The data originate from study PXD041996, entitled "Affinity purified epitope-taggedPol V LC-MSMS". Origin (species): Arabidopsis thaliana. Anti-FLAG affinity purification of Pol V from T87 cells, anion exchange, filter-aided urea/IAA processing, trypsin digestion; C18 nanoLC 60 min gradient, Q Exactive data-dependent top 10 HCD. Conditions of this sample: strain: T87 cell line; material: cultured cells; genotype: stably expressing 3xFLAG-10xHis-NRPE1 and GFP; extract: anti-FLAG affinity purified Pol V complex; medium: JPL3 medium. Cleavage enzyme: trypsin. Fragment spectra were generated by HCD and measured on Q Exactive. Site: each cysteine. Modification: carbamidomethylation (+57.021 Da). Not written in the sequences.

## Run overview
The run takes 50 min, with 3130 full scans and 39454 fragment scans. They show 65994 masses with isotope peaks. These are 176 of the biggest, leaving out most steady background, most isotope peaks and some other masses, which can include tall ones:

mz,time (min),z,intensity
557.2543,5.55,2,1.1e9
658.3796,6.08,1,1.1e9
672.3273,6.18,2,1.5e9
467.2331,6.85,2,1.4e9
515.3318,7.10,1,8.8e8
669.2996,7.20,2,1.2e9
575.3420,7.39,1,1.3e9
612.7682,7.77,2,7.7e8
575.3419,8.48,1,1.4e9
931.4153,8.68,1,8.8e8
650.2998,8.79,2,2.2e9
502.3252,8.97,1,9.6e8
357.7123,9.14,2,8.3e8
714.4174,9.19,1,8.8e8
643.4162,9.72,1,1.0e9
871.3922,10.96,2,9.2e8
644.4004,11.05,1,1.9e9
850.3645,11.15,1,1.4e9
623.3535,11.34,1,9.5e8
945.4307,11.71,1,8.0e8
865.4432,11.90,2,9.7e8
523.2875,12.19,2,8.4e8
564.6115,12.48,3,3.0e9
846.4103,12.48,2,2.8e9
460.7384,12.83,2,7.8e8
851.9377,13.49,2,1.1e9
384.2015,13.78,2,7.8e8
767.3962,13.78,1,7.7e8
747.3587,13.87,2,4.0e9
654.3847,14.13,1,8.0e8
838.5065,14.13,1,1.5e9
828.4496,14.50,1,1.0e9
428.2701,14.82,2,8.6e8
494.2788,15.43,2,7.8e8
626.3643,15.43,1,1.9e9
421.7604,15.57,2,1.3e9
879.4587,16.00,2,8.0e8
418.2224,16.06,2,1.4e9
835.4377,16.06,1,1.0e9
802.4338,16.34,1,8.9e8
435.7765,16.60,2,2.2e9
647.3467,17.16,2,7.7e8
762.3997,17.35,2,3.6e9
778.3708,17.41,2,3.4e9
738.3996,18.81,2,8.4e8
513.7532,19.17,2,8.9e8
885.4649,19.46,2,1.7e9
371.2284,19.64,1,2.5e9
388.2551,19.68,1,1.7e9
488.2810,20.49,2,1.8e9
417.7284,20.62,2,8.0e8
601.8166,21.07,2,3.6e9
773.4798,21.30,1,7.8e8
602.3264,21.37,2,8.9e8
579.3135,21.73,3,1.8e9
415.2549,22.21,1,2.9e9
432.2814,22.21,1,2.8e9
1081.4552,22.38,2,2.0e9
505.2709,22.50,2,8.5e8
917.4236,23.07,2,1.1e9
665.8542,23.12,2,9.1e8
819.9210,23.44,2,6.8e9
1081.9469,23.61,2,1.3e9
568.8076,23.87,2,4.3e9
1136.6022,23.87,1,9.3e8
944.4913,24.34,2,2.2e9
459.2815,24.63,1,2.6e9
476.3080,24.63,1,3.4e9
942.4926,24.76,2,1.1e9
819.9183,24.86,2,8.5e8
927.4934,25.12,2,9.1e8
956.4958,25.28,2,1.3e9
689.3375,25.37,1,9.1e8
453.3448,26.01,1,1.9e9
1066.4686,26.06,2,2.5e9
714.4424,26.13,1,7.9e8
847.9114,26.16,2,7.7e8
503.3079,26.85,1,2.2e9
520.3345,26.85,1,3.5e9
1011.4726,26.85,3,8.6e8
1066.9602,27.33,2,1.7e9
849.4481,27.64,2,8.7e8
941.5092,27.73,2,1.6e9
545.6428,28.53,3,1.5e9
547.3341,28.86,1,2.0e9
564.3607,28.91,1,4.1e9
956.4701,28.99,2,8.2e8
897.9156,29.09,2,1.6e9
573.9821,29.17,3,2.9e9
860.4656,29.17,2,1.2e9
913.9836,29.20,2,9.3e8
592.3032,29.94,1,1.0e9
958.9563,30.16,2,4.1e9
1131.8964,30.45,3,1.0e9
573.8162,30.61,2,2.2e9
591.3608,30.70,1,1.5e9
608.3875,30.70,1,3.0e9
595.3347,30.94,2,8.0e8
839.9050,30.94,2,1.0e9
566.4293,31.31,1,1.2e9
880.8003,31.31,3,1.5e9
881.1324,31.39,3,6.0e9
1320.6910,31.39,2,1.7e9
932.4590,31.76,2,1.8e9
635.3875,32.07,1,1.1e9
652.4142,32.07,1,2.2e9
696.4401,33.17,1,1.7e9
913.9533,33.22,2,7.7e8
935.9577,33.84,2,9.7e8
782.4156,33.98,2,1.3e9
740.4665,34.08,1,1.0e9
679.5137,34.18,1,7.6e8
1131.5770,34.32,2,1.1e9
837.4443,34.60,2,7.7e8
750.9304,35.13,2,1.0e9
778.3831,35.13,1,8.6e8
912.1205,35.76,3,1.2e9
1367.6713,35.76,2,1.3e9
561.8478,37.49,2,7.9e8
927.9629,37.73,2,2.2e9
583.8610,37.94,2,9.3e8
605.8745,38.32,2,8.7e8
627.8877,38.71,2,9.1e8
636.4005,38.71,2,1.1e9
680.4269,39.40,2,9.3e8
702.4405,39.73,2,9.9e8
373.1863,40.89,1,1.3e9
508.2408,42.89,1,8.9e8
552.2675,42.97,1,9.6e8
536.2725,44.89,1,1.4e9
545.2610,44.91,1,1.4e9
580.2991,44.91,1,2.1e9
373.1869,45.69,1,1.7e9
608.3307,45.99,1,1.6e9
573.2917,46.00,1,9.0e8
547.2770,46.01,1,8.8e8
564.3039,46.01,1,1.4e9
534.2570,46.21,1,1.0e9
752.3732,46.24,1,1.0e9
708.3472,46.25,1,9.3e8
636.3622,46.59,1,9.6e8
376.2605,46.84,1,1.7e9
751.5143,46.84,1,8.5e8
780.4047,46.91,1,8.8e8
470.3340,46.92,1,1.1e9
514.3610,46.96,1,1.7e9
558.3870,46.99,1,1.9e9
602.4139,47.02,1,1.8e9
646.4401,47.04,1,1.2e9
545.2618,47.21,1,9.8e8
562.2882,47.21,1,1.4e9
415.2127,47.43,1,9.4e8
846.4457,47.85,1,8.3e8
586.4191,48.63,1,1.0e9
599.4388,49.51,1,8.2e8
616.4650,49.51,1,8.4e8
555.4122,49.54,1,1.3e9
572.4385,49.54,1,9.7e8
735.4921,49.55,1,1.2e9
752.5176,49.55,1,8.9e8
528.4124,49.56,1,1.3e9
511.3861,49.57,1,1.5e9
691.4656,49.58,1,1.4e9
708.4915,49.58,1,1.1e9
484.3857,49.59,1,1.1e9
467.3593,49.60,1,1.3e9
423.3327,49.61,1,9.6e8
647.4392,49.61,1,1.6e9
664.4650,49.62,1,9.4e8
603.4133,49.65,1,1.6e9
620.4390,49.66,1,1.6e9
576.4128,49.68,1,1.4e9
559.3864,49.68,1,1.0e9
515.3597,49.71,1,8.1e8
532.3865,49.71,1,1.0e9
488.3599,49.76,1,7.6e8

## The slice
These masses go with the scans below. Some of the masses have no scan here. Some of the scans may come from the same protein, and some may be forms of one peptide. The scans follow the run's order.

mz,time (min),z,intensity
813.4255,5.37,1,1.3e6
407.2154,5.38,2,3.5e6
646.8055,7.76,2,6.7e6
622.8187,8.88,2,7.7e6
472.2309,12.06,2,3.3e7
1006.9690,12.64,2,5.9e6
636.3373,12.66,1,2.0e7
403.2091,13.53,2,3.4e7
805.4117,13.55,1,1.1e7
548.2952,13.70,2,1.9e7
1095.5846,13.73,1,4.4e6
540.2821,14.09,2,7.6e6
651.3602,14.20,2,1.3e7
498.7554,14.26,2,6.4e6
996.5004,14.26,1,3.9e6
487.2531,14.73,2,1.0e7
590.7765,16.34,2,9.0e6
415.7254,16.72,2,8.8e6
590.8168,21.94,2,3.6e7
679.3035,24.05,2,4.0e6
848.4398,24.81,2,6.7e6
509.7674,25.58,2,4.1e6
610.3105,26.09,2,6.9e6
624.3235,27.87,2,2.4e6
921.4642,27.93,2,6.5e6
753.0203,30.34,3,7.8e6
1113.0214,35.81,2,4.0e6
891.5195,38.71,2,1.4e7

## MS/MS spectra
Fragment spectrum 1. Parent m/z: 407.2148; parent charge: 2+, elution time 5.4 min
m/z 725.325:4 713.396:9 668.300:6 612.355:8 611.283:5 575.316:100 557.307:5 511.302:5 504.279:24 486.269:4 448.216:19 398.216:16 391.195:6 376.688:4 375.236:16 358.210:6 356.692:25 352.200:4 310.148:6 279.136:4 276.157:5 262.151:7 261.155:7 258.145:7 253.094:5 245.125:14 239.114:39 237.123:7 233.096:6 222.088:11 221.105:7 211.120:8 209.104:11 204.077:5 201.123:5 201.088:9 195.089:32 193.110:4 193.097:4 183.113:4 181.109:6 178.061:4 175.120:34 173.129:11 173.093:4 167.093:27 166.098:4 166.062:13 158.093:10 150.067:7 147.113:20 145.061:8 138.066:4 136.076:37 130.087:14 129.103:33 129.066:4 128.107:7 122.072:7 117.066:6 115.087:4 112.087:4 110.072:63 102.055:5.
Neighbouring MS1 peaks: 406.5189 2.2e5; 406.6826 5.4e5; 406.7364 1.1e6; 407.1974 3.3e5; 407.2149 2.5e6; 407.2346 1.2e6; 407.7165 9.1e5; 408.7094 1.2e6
ID: THAEISR [99%]
Assignments:
mz,ion
175.120,y(1)
262.151,y(2)
375.236,y(3)
504.279,y(4)
575.316,y(5)
356.692,y(6)^2
239.114,b(2)
310.148,b(3)
158.093,y(1)-NH3
245.125,y(2)-NH3
358.210,y(3)-NH3
486.269,y(4)-H2O
557.307,y(5)-H2O
221.105,b(2)-H2O
211.120,a(2)
173.093,internal AE-CO
181.109,internal HA-CO
201.088,internal AE
209.104,internal HA
102.055,imm(E)
110.072,imm(H)
112.087,imm(R-NH3)
Likely interfering peptide: VTTLHGGK, 2+, precursor 406.74. Ions: y(1) 147.113, b(2) 201.123, y(3) 261.155, y(4) 398.216, y(5) 511.302, y(7) 713.396

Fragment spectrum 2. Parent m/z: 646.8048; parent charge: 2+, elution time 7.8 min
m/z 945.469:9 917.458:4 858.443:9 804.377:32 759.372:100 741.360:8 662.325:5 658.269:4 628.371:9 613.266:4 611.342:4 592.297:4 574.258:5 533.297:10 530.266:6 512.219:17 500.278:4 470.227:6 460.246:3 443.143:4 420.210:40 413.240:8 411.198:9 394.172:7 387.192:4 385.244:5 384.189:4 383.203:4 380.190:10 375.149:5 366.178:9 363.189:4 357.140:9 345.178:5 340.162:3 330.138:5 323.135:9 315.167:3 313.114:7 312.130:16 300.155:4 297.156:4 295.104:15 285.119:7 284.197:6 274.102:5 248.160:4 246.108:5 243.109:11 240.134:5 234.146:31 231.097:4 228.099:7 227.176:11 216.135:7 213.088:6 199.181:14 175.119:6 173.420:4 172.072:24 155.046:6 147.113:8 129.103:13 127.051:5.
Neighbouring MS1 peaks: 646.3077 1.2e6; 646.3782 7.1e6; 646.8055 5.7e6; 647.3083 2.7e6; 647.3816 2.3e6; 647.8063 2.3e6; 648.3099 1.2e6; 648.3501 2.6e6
ID: SGTELPDDDSKK isolated at M+1 [70%]; another sequence or form [30%]
Assignments:
mz,ion
147.113,y(1)
592.297,y(5)
804.377,y(7)
917.458,y(8)
246.108,b(3)
375.149,b(4)
129.103,y(1)-H2O
460.246,y(4)-NH3
394.172,y(7)-NH3^2
127.051,b(2)-H2O
228.099,b(3)-H2O
357.140,b(4)-H2O
470.227,b(5)-H2O

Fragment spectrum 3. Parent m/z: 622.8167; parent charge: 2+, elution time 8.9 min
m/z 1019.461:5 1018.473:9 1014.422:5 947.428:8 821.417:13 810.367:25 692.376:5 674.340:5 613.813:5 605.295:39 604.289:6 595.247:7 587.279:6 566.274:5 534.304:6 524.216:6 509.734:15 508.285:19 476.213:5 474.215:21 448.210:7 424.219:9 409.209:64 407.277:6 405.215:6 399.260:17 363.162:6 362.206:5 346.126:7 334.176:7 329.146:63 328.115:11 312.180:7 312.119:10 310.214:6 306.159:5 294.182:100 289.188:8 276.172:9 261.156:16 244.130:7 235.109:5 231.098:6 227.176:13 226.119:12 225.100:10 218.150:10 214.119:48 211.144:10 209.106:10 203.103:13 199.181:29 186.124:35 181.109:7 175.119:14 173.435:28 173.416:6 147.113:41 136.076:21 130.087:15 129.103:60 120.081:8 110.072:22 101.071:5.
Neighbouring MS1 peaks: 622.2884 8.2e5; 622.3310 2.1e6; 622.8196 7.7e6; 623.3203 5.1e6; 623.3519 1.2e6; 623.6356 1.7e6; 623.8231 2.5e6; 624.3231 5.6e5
ID: LIAHGEAEYNK [99%]
Assignments:
mz,ion
147.113,y(1)
261.156,y(2)
424.219,y(3)
810.367,y(7)
947.428,y(8)
474.215,y(8)^2
509.734,y(9)^2
566.274,y(10)^2
227.176,b(2)
692.376,b(7)
821.417,b(8)
129.103,y(1)-H2O
130.087,y(1)-NH3
244.130,y(2)-NH3
199.181,a(2)
613.813,parent-H2O^2
110.072,imm(H)
136.076,imm(Y)

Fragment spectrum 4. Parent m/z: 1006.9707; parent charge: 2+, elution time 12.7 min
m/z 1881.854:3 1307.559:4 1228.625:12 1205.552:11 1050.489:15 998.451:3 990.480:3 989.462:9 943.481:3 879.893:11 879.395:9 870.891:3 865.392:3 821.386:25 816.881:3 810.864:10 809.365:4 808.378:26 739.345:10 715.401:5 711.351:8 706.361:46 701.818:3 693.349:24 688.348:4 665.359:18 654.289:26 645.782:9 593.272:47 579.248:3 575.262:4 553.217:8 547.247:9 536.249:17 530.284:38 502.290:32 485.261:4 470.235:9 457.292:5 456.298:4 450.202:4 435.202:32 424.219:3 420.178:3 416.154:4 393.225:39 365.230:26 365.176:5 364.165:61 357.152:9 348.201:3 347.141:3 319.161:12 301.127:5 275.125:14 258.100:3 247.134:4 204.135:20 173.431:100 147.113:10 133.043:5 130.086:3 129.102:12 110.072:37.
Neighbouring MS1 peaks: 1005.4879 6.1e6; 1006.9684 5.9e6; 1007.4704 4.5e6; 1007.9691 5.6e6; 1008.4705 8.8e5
ID: VGVHHYN[Deamidated]GNNVDLGTACGK [99%]
Assignments:
mz,ion
147.113,y(1)
204.135,y(2)
364.165,y(3)
435.202,y(4)
536.249,y(5)
593.272,y(6)
706.361,y(7)
821.386,y(8)
1205.552,y(12)
810.864,y(15)^2
879.395,y(16)^2
393.225,b(4)
530.284,b(5)
693.349,b(6)
808.378,b(7)
865.392,b(8)
547.247,b(10)^2
1307.559,b(12)
654.289,b(12)^2
739.345,b(14)^2
130.086,y(1)-NH3
347.141,y(3)-NH3
575.262,y(6)-H2O
688.348,y(7)-H2O
870.891,y(16)-NH3^2
645.782,b(12)-NH3^2
701.818,b(13)-H2O^2
816.881,b(16)-NH3^2
129.102,a(2)
365.230,a(4)
502.290,a(5)
998.451,parent-NH3^2
275.125,internal HH
416.154,internal HYN[Deamidated]
553.217,internal HHYN[Deamidated]
110.072,imm(H)
133.043,imm(C(cam))
879.893,y(16)^2 iso1

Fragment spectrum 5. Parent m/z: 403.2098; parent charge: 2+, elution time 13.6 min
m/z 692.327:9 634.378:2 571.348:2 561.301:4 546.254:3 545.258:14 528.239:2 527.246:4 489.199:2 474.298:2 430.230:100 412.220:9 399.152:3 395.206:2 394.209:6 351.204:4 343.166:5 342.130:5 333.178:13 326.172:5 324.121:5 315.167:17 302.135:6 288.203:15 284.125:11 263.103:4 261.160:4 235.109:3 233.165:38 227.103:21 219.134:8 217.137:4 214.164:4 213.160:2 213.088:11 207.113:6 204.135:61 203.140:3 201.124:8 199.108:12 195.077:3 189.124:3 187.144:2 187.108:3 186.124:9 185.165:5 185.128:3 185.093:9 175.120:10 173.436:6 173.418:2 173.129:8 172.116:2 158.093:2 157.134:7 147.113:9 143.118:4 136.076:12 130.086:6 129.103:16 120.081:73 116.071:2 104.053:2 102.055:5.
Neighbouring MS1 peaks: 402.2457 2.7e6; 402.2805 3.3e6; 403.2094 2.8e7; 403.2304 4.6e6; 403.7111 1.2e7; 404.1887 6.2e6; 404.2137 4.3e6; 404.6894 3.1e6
ID: LFDPEGK [99%]
Assignments:
mz,ion
147.113,y(1)
204.135,y(2)
333.178,y(3)
430.230,y(4)
545.258,y(5)
692.327,y(6)
261.160,b(2)
129.103,y(1)-H2O
130.086,y(1)-NH3
186.124,y(2)-H2O
187.108,y(2)-NH3
315.167,y(3)-H2O
412.220,y(4)-H2O
527.246,y(5)-H2O
233.165,a(2)
185.093,internal DP-CO
199.108,internal PE-CO
213.088,internal DP
227.103,internal PE
235.109,internal FD-CO
263.103,internal FD
284.125,internal PEG
324.121,internal DPE-H2O
342.130,internal DPE
399.152,internal DPEG
489.199,internal FDPE
102.055,imm(E)
120.081,imm(F)

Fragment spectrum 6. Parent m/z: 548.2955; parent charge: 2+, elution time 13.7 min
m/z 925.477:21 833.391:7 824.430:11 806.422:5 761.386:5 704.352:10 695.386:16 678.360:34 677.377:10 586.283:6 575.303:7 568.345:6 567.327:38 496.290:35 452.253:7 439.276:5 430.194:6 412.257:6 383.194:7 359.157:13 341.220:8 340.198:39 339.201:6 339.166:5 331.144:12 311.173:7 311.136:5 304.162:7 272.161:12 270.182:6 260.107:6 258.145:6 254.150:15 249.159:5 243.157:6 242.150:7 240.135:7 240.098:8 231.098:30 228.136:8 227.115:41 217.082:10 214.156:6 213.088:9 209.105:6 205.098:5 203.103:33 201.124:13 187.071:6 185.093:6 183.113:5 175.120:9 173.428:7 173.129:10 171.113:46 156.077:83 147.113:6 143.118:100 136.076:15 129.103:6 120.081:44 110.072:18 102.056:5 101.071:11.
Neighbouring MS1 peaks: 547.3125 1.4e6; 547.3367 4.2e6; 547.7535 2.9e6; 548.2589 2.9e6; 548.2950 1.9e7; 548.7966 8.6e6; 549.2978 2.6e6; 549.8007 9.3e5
ID: AVTEQAGVLAH [99%]
Assignments:
mz,ion
156.077,y(1)
227.115,y(2)
340.198,y(3)
496.290,y(5)
567.327,y(6)
695.386,y(7)
824.430,y(8)
925.477,y(9)
171.113,b(2)
272.161,b(3)
209.105,y(2)-H2O
678.360,y(7)-NH3
806.422,y(8)-H2O
254.150,b(3)-H2O
383.194,b(4)-H2O
143.118,a(2)
173.129,internal VT-CO
183.113,internal VT-H2O
201.124,internal VT
203.103,internal TE-CO
213.088,internal TE-H2O
228.136,internal AGV
231.098,internal TE
270.182,internal GVL
341.220,internal AGVL
359.157,internal TEQ
430.194,internal TEQA
101.071,imm(Q)
102.056,imm(E)
110.072,imm(H)

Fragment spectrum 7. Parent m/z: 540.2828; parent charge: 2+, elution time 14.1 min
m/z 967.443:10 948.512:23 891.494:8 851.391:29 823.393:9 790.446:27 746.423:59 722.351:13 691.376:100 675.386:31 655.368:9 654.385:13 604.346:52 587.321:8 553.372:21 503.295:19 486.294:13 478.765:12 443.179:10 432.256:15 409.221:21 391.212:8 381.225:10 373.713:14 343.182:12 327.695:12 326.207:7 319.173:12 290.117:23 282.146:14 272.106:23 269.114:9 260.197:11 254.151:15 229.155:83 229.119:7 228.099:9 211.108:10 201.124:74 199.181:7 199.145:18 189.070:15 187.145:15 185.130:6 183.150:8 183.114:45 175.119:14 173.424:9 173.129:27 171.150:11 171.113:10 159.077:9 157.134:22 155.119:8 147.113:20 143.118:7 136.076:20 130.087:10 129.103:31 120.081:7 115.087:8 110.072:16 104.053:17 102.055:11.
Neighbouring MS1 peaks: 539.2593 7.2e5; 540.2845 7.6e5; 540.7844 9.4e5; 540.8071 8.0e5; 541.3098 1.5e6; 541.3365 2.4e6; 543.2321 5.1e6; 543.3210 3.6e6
ID: MGTVSTALGSR [99%]
Assignments:
mz,ion
175.119,y(1)
319.173,y(3)
432.256,y(4)
503.295,y(5)
604.346,y(6)
691.376,y(7)
790.446,y(8)
891.494,y(9)
948.512,y(10)
189.070,b(2)
290.117,b(3)
587.321,y(6)-NH3
272.106,b(3)-H2O
104.053,imm(M)

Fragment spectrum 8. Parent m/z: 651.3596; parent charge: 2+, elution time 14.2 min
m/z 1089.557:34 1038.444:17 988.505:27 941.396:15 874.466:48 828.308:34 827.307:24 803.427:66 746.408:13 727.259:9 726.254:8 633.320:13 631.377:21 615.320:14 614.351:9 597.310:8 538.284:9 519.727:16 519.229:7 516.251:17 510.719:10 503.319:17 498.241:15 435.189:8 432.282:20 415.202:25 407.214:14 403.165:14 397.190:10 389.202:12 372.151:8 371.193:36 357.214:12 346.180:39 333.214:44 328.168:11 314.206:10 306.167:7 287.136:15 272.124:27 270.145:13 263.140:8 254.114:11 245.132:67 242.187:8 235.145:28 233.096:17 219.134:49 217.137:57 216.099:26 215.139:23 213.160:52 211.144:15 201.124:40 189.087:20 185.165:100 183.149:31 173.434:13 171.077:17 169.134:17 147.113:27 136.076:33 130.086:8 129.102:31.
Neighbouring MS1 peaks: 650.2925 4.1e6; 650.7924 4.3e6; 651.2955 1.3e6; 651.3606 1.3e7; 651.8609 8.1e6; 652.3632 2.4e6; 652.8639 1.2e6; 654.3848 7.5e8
ID: VLTNAGDQAVSVK [99%]
Assignments:
mz,ion
147.113,y(1)
333.214,y(3)
432.282,y(4)
503.319,y(5)
631.377,y(6)
746.408,y(7)
803.427,y(8)
874.466,y(9)
988.505,y(10)
1089.557,y(11)
213.160,b(2)
314.206,b(3)
129.102,y(1)-H2O
130.086,y(1)-NH3
614.351,y(6)-NH3
185.165,a(2)
287.136,internal TNA
357.214,internal AVSV
372.151,internal AGDQ

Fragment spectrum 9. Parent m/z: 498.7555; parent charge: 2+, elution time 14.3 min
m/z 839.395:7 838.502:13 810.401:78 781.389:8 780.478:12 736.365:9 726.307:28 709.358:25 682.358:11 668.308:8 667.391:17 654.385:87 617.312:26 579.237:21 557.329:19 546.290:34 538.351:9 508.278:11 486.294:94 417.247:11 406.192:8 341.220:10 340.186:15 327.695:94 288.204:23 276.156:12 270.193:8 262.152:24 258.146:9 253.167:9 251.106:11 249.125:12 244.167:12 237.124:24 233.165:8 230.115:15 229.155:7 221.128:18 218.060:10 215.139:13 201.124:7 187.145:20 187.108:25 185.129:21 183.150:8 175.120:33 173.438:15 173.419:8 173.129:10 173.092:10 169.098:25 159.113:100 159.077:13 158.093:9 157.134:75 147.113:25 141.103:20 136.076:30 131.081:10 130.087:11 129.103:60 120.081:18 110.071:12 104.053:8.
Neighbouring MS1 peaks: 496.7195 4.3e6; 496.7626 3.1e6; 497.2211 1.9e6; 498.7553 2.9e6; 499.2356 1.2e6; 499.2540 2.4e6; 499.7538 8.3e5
ID: SVTYEELR [99%]
Assignments:
mz,ion
175.120,y(1)
288.204,y(2)
417.247,y(3)
546.290,y(4)
709.358,y(5)
810.401,y(6)
187.108,b(2)
158.093,y(1)-NH3
270.193,y(2)-H2O
169.098,b(2)-H2O
159.113,a(2)
136.076,imm(Y)

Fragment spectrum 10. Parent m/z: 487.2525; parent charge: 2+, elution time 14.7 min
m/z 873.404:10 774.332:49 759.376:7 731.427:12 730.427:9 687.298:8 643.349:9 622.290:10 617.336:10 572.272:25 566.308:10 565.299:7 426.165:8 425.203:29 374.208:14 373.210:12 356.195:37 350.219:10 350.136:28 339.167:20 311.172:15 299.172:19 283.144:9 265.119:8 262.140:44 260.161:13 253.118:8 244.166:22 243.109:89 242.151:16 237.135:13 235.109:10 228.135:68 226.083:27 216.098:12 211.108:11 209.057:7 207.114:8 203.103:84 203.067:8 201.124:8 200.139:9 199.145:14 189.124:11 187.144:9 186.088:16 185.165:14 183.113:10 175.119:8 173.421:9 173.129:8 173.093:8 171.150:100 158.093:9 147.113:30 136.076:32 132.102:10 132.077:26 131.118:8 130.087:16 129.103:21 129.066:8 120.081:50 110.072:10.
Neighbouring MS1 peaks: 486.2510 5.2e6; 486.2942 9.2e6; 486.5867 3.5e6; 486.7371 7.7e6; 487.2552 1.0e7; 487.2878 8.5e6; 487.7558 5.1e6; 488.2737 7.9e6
ID: LTTNFYSK [15%]; NALGDENLK [10%]; another sequence or form [75%]
Assignments, assuming the first:
mz,ion
147.113,y(1)
759.376,y(6)
129.103,y(1)-H2O
130.087,y(1)-NH3
187.144,a(2)
120.081,imm(F)
136.076,imm(Y)

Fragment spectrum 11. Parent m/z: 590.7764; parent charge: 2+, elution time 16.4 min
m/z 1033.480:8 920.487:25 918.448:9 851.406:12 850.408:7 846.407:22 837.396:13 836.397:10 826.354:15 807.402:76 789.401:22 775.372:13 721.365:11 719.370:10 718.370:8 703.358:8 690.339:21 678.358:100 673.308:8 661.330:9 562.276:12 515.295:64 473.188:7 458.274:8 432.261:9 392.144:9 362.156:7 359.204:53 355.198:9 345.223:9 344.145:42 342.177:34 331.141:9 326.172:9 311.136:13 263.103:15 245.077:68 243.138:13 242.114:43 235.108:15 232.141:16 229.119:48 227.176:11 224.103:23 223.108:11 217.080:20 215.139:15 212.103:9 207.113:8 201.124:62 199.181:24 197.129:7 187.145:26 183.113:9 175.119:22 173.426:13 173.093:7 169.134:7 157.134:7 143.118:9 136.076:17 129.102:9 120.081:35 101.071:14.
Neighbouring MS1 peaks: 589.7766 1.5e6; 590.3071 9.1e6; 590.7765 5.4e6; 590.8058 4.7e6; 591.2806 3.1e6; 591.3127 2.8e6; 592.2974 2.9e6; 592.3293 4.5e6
ID: FDEVQCGLGR [98%]
Assignments:
mz,ion
175.119,y(1)
232.141,y(2)
345.223,y(3)
562.276,y(5)
690.339,y(6)
789.401,y(7)
918.448,y(8)
1033.480,y(9)
263.103,b(2)
392.144,b(3)
673.308,y(6)-NH3
235.108,a(2)
101.071,imm(Q)
120.081,imm(F)

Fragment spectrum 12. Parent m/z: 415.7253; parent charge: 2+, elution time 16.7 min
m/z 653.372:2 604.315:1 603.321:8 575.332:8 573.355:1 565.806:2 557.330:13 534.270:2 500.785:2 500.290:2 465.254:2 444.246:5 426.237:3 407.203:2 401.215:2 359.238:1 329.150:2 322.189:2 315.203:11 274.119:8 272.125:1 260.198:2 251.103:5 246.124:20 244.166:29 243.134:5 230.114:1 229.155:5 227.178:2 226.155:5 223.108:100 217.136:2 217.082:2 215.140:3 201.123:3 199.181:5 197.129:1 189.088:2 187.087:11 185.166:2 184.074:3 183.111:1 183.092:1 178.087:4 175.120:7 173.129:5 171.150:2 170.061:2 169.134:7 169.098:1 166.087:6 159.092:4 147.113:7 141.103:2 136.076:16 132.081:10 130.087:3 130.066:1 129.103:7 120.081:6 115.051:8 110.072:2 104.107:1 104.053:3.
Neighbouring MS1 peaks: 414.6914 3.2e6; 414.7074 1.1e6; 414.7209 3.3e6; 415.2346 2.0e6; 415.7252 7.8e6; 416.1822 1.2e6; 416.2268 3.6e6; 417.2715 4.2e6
ID: SWIEAPK [99%]
Assignments:
mz,ion
147.113,y(1)
244.166,y(2)
315.203,y(3)
444.246,y(4)
557.330,y(5)
274.119,b(2)
129.103,y(1)-H2O
130.087,y(1)-NH3
226.155,y(2)-H2O
426.237,y(4)-H2O
246.124,a(2)
159.092,imm(W)

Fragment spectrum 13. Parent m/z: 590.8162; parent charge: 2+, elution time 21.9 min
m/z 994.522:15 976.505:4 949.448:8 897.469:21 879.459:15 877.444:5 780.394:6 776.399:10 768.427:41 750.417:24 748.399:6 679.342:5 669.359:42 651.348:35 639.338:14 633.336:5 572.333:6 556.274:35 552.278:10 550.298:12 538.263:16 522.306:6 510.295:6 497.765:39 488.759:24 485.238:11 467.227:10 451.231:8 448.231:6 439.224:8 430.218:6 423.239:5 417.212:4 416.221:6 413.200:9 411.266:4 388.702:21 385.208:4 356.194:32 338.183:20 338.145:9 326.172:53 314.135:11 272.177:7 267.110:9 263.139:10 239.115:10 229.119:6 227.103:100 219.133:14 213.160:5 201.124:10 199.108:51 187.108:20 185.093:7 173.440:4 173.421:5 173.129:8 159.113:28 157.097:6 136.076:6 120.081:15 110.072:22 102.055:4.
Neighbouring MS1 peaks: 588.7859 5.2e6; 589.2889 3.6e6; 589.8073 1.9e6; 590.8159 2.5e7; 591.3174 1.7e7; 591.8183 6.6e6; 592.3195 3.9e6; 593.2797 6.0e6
ID: no peptide assigned

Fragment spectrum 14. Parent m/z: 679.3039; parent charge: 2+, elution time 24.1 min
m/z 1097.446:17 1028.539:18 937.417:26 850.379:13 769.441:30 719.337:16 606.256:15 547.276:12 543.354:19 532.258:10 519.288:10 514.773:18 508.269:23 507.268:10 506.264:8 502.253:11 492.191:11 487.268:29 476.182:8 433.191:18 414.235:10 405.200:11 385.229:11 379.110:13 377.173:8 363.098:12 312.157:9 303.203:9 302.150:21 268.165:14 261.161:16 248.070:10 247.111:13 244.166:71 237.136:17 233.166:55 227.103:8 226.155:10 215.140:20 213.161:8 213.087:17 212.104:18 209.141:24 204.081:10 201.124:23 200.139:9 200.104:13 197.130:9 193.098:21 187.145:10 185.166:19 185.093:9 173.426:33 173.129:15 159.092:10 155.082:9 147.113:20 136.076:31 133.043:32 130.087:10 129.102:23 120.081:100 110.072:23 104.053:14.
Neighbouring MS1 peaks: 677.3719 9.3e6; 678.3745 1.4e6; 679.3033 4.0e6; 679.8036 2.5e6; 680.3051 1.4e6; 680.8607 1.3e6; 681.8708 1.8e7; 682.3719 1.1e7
ID: LFCSMLCSDPK [99%]
Assignments:
mz,ion
147.113,y(1)
244.166,y(2)
606.256,y(5)
719.337,y(6)
850.379,y(7)
937.417,y(8)
1097.446,y(9)
261.161,b(2)
129.102,y(1)-H2O
130.087,y(1)-NH3
226.155,y(2)-H2O
233.166,a(2)
363.098,internal CSD
379.110,internal CSM
476.182,internal LCSD
104.053,imm(M)
120.081,imm(F)
133.043,imm(C(cam))

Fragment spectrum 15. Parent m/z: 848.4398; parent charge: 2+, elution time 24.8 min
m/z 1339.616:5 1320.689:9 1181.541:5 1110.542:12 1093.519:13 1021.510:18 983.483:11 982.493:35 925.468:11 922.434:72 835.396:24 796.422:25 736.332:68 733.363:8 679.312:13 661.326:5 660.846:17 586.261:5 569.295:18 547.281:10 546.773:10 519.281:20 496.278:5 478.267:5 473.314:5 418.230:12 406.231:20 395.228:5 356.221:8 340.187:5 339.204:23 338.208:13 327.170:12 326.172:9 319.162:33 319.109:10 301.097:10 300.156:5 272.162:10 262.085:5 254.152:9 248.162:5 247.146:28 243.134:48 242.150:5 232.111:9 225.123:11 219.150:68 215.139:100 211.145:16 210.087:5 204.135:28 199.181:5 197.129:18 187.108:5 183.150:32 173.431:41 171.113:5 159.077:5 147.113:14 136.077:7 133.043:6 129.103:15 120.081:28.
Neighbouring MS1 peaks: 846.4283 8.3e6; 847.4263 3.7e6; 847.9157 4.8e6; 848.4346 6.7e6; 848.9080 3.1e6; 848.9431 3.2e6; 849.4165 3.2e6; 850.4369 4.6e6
ID: FVEPIQGEGGIYSATK [99%]
Assignments:
mz,ion
147.113,y(1)
248.162,y(2)
406.231,y(4)
569.295,y(5)
796.422,y(8)
925.468,y(9)
982.493,y(10)
1110.542,y(11)
1320.689,y(13)
660.846,y(13)^2
247.146,b(2)
129.103,y(1)-H2O
1093.519,y(11)-NH3
546.773,y(11)-H2O^2
219.150,a(2)
326.172,internal VEP
339.204,internal PIQ
340.187,internal EPI
120.081,imm(F)
136.077,imm(Y)

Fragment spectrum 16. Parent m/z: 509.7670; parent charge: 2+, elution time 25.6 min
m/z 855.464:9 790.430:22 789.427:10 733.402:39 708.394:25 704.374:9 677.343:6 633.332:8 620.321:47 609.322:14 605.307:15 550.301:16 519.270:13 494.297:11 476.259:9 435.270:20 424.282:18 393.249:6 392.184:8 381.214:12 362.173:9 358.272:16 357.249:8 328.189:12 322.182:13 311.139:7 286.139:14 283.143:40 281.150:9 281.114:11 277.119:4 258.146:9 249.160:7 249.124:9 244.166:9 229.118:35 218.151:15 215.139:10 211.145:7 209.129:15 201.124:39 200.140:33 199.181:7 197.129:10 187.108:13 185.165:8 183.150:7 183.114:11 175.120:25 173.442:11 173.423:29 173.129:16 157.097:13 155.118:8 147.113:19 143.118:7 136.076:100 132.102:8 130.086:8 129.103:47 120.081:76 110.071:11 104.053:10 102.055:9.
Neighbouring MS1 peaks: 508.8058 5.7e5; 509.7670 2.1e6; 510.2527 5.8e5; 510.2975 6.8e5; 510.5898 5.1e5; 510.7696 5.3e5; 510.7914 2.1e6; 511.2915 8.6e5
ID: YFVDLYAK [99%]
Assignments:
mz,ion
147.113,y(1)
218.151,y(2)
381.214,y(3)
494.297,y(4)
609.322,y(5)
708.394,y(6)
855.464,y(7)
311.139,b(2)
129.103,y(1)-H2O
130.086,y(1)-NH3
200.140,y(2)-H2O
201.124,y(2)-NH3
283.143,a(2)
328.189,internal VDL
362.173,internal FVD
392.184,internal DLY
120.081,imm(F)
136.076,imm(Y)

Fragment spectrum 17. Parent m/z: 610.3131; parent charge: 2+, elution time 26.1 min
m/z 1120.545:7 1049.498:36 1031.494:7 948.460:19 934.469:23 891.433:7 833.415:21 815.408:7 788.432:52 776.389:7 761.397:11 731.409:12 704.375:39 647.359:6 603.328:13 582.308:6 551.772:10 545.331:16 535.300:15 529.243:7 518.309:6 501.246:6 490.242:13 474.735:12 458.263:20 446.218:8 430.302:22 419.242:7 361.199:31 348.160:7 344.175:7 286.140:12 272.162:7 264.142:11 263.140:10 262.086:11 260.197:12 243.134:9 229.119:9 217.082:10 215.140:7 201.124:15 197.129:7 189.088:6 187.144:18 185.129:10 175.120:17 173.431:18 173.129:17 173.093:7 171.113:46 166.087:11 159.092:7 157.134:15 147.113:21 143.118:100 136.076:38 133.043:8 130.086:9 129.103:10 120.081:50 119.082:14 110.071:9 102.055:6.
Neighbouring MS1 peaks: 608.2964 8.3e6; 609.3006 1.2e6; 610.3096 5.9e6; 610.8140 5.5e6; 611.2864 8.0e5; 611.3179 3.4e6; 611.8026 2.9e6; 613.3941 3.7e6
ID: VATCGWDGLIK [99%]
Assignments:
mz,ion
147.113,y(1)
260.197,y(2)
430.302,y(4)
545.331,y(5)
731.409,y(6)
788.432,y(7)
948.460,y(8)
474.735,y(8)^2
1120.545,y(10)
171.113,b(2)
272.162,b(3)
129.103,y(1)-H2O
130.086,y(1)-NH3
1031.494,y(9)-H2O
551.772,y(10)-H2O^2
143.118,a(2)
286.140,internal DGL
133.043,imm(C(cam))
159.092,imm(W)

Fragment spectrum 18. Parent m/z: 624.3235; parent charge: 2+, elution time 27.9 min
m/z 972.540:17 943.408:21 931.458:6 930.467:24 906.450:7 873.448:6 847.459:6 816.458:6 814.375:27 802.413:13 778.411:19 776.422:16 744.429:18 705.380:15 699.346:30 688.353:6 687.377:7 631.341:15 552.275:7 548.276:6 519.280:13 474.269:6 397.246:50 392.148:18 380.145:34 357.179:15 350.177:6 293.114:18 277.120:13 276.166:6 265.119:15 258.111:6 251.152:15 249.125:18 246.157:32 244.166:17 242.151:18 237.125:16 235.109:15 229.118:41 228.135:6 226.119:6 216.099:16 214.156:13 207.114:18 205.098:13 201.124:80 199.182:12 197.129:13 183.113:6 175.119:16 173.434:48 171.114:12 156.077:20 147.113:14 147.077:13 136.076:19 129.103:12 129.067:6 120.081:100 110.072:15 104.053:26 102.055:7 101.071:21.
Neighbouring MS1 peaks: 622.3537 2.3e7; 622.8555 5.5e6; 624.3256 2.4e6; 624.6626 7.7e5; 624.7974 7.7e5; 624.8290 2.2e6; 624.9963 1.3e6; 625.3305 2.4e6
ID: FGLGADNVLDAR [99%]
Assignments:
mz,ion
175.119,y(1)
246.157,y(2)
474.269,y(4)
687.377,y(6)
802.413,y(7)
873.448,y(8)
930.467,y(9)
205.098,b(2)
120.081,imm(F)

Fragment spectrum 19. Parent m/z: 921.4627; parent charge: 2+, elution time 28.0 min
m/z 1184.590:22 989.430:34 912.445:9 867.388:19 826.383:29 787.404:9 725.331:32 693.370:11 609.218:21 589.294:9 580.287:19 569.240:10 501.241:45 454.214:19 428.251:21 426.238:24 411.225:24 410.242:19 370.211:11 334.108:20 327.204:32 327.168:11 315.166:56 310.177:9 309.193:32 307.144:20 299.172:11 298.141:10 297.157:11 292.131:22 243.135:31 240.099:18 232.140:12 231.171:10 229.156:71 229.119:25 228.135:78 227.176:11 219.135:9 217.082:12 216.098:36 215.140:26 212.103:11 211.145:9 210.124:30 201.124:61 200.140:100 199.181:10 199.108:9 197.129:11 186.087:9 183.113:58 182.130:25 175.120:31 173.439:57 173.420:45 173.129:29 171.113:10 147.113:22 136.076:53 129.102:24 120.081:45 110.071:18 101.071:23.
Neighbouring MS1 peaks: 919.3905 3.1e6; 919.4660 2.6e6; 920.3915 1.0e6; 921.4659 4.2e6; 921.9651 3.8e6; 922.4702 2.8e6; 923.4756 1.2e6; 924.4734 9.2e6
ID: QVVTPTGAVYTGVDFCK [99%]
Assignments:
mz,ion
147.113,y(1)
307.144,y(2)
454.214,y(3)
569.240,y(4)
725.331,y(6)
826.383,y(7)
228.135,b(2)
327.204,b(3)
428.251,b(4)
129.102,y(1)-H2O
210.124,b(2)-H2O
309.193,b(3)-H2O
310.177,b(3)-NH3
410.242,b(4)-H2O
411.225,b(4)-NH3
101.071,a(1)
200.140,a(2)
171.113,internal AV
173.129,internal VT-CO
183.113,internal VT-H2O
199.108,internal TP
201.124,internal VT
327.168,internal PTGA
426.238,internal PTGAV
120.081,imm(F)
136.076,imm(Y)

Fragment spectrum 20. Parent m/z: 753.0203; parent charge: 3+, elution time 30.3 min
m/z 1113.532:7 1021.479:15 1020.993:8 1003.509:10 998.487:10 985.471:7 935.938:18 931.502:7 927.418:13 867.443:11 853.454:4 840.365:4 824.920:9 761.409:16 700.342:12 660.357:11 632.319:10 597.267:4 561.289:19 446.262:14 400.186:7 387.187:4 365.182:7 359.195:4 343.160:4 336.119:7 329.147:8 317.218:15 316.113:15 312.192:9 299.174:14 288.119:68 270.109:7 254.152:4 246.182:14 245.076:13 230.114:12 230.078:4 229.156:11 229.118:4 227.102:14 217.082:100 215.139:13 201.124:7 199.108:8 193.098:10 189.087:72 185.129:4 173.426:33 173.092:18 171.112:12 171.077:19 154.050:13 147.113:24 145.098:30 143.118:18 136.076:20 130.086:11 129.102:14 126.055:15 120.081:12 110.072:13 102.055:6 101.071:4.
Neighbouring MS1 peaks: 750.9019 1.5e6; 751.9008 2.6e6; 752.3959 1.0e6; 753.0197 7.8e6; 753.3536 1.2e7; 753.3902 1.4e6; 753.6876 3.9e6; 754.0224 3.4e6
ID: SEAVNDLEHCVNQTVDEAVK [99%]
Assignments:
mz,ion
147.113,y(1)
246.182,y(2)
317.218,y(3)
446.262,y(4)
561.289,y(5)
660.357,y(6)
761.409,y(7)
1003.509,y(9)
700.342,y(12)^2
935.938,y(16)^2
985.471,y(17)^2
1020.993,y(18)^2
217.082,b(2)
288.119,b(3)
387.187,b(4)
129.102,y(1)-H2O
130.086,y(1)-NH3
229.156,y(2)-NH3
927.418,y(16)-NH3^2
270.109,b(3)-H2O
840.365,b(8)-H2O
189.087,a(2)
359.195,a(4)
143.118,internal AV-CO
171.112,internal AV
201.124,internal TV
229.118,internal DL
230.078,internal ND
230.114,internal QT
245.076,internal DE
316.113,internal DEA
329.147,internal VND
343.160,internal NDL
400.186,internal AVND
101.071,imm(Q)
102.055,imm(E)
110.072,imm(H)

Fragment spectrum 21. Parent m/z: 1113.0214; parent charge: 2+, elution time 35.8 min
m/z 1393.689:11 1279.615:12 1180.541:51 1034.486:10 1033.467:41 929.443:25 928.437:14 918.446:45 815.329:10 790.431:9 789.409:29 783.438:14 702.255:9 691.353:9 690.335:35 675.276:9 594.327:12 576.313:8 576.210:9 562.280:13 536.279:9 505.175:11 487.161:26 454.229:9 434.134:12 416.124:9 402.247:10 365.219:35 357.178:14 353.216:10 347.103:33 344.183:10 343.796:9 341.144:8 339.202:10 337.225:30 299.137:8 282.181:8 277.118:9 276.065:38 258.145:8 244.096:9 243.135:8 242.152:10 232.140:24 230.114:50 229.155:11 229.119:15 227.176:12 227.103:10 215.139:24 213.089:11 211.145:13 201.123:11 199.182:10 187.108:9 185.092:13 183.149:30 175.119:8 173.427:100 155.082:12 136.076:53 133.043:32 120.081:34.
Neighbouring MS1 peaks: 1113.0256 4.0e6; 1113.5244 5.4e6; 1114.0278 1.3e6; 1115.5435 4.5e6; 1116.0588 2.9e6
Against scan 11, the neutral mass is about 1044.49 Da heavier. Shared peaks include that scan's y(1), y(2), y(5), y(6), y(7), y(8) and y(9).
ID: SACDAAGSLLVFDEVQCGLGR [99%]
Assignments:
mz,ion
175.119,y(1)
232.140,y(2)
402.247,y(4)
562.280,y(5)
690.335,y(6)
789.409,y(7)
918.446,y(8)
1033.467,y(9)
1180.541,y(10)
1279.615,y(11)
434.134,b(4)
505.175,b(5)
576.210,b(6)
416.124,b(4)-H2O
487.161,b(5)-H2O
702.255,b(8)-H2O
815.329,b(9)-H2O
258.145,internal GSL
347.103,internal ACD
357.178,internal EVQ
120.081,imm(F)
133.043,imm(C(cam))

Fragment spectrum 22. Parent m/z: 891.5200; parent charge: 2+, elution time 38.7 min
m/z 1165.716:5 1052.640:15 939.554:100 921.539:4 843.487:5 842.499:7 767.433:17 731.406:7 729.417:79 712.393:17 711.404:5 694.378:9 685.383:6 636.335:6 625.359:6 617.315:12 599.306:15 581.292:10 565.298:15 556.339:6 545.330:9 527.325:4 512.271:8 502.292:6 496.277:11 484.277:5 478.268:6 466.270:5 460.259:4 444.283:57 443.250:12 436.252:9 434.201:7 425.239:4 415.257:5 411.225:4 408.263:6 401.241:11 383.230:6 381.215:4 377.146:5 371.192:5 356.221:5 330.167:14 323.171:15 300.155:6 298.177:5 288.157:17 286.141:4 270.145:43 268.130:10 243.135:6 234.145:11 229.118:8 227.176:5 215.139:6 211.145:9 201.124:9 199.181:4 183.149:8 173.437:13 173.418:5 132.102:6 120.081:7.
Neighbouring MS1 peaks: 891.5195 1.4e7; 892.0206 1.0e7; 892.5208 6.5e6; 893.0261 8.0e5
ID: SSLLTDLLPLPSTPISK [99%]
Assignments:
mz,ion
234.145,y(2)
444.283,y(4)
545.330,y(5)
729.417,y(7)
842.499,y(8)
939.554,y(9)
1052.640,y(10)
1165.716,y(11)
288.157,b(3)
401.241,b(4)
502.292,b(5)
617.315,b(6)
843.487,b(8)
527.325,y(5)-H2O
711.404,y(7)-H2O
921.539,y(9)-H2O
270.145,b(3)-H2O
383.230,b(4)-H2O
484.277,b(5)-H2O
599.306,b(6)-H2O
712.393,b(7)-H2O
183.149,internal LP-CO
199.181,internal LL-CO
201.124,internal SL
211.145,internal LP
215.139,internal LT
227.176,internal LL
229.118,internal DL
268.130,internal PST-H2O
286.141,internal PST
298.177,internal LPS
330.167,internal LTD
415.257,internal SLLT
443.250,internal LLTD
496.277,internal PLPST

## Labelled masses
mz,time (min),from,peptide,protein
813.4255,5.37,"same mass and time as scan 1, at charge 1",THAEISR,At2g43720/F18O19.17 (O22831)
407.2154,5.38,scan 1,THAEISR,At2g43720/F18O19.17 (O22831)
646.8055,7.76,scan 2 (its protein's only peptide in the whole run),SGTELPDDDSKK isolated at M+1 (uncertain),"Surfeit locus protein 6 (A0A654FYJ4), if the peptide is right (rests on one peptide)"
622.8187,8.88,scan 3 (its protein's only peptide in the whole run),LIAHGEAEYNK,CIB22 (rests on one peptide)
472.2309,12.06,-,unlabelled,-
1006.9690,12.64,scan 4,VGVHHYN[Deamidated]GNNVDLGTACGK,RPL30B
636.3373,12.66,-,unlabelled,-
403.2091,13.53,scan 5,LFDPEGK,WIN1
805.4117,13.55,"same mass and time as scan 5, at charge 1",LFDPEGK,WIN1
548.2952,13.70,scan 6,AVTEQAGVLAH,WIN1
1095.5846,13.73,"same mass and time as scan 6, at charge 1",AVTEQAGVLAH,WIN1
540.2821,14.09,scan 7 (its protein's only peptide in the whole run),MGTVSTALGSR,At4g12130 (rests on one peptide)
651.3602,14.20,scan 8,VLTNAGDQAVSVK,WIN1
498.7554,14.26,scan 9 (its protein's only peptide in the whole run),SVTYEELR,Surfeit locus protein 6 (A0A654FYJ4) (rests on one peptide)
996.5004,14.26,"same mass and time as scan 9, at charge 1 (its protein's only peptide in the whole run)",SVTYEELR,Surfeit locus protein 6 (A0A654FYJ4) (rests on one peptide)
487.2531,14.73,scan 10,LTTNFYSK (only a guess),"PER31, if the peptide is right"
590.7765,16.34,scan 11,FDEVQCGLGR,WIN1
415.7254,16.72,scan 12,SWIEAPK,Pre-mRNA-processing factor 17 (Q9XIJ3)
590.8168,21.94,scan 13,unlabelled,-
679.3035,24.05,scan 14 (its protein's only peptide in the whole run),LFCSMLCSDPK,ATJ6 (rests on one peptide)
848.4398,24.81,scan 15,FVEPIQGEGGIYSATK,WIN1
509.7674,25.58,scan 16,YFVDLYAK,PER31
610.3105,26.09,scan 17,VATCGWDGLIK,Pre-mRNA-processing factor 17 (Q9XIJ3)
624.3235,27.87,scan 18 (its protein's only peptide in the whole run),FGLGADNVLDAR,At1g30760 (or a close relative) (rests on one peptide)
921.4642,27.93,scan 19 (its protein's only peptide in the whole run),QVVTPTGAVYTGVDFCK,UKL1 (rests on one peptide)
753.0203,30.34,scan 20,SEAVNDLEHCVNQTVDEAVK,At2g43720/F18O19.17 (O22831)
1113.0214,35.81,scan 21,SACDAAGSLLVFDEVQCGLGR,WIN1
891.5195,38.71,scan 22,SSLLTDLLPLPSTPISK,PER31

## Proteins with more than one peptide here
- Scans 1 and 20: 2 peptides of At2g43720/F18O19.17 (At2g43720, O22831). These scans cover residues 57-63 and 111-130 of its 147 residues.
- Scans 5, 6, 8, 11, 15 and 21: 6 peptides of Acetylornithine aminotransferase, chloroplastic/mitochondrial (WIN1, Q9M8M7). These scans cover residues 42-54, 88-94, 118-128, 247-262 and 270-290 of its 457 residues.
- Scans 12 and 17: 2 peptides of Pre-mRNA-processing factor 17 (Q9XIJ3). These scans cover residues 253-259 and 560-570 of its 616 residues.
- Scans 16 and 22: 2 peptides of Peroxidase 31 (PER31, Q9LHA7). These scans cover residues 151-167 and 272-279 of its 316 residues. Scan 10 may belong here too.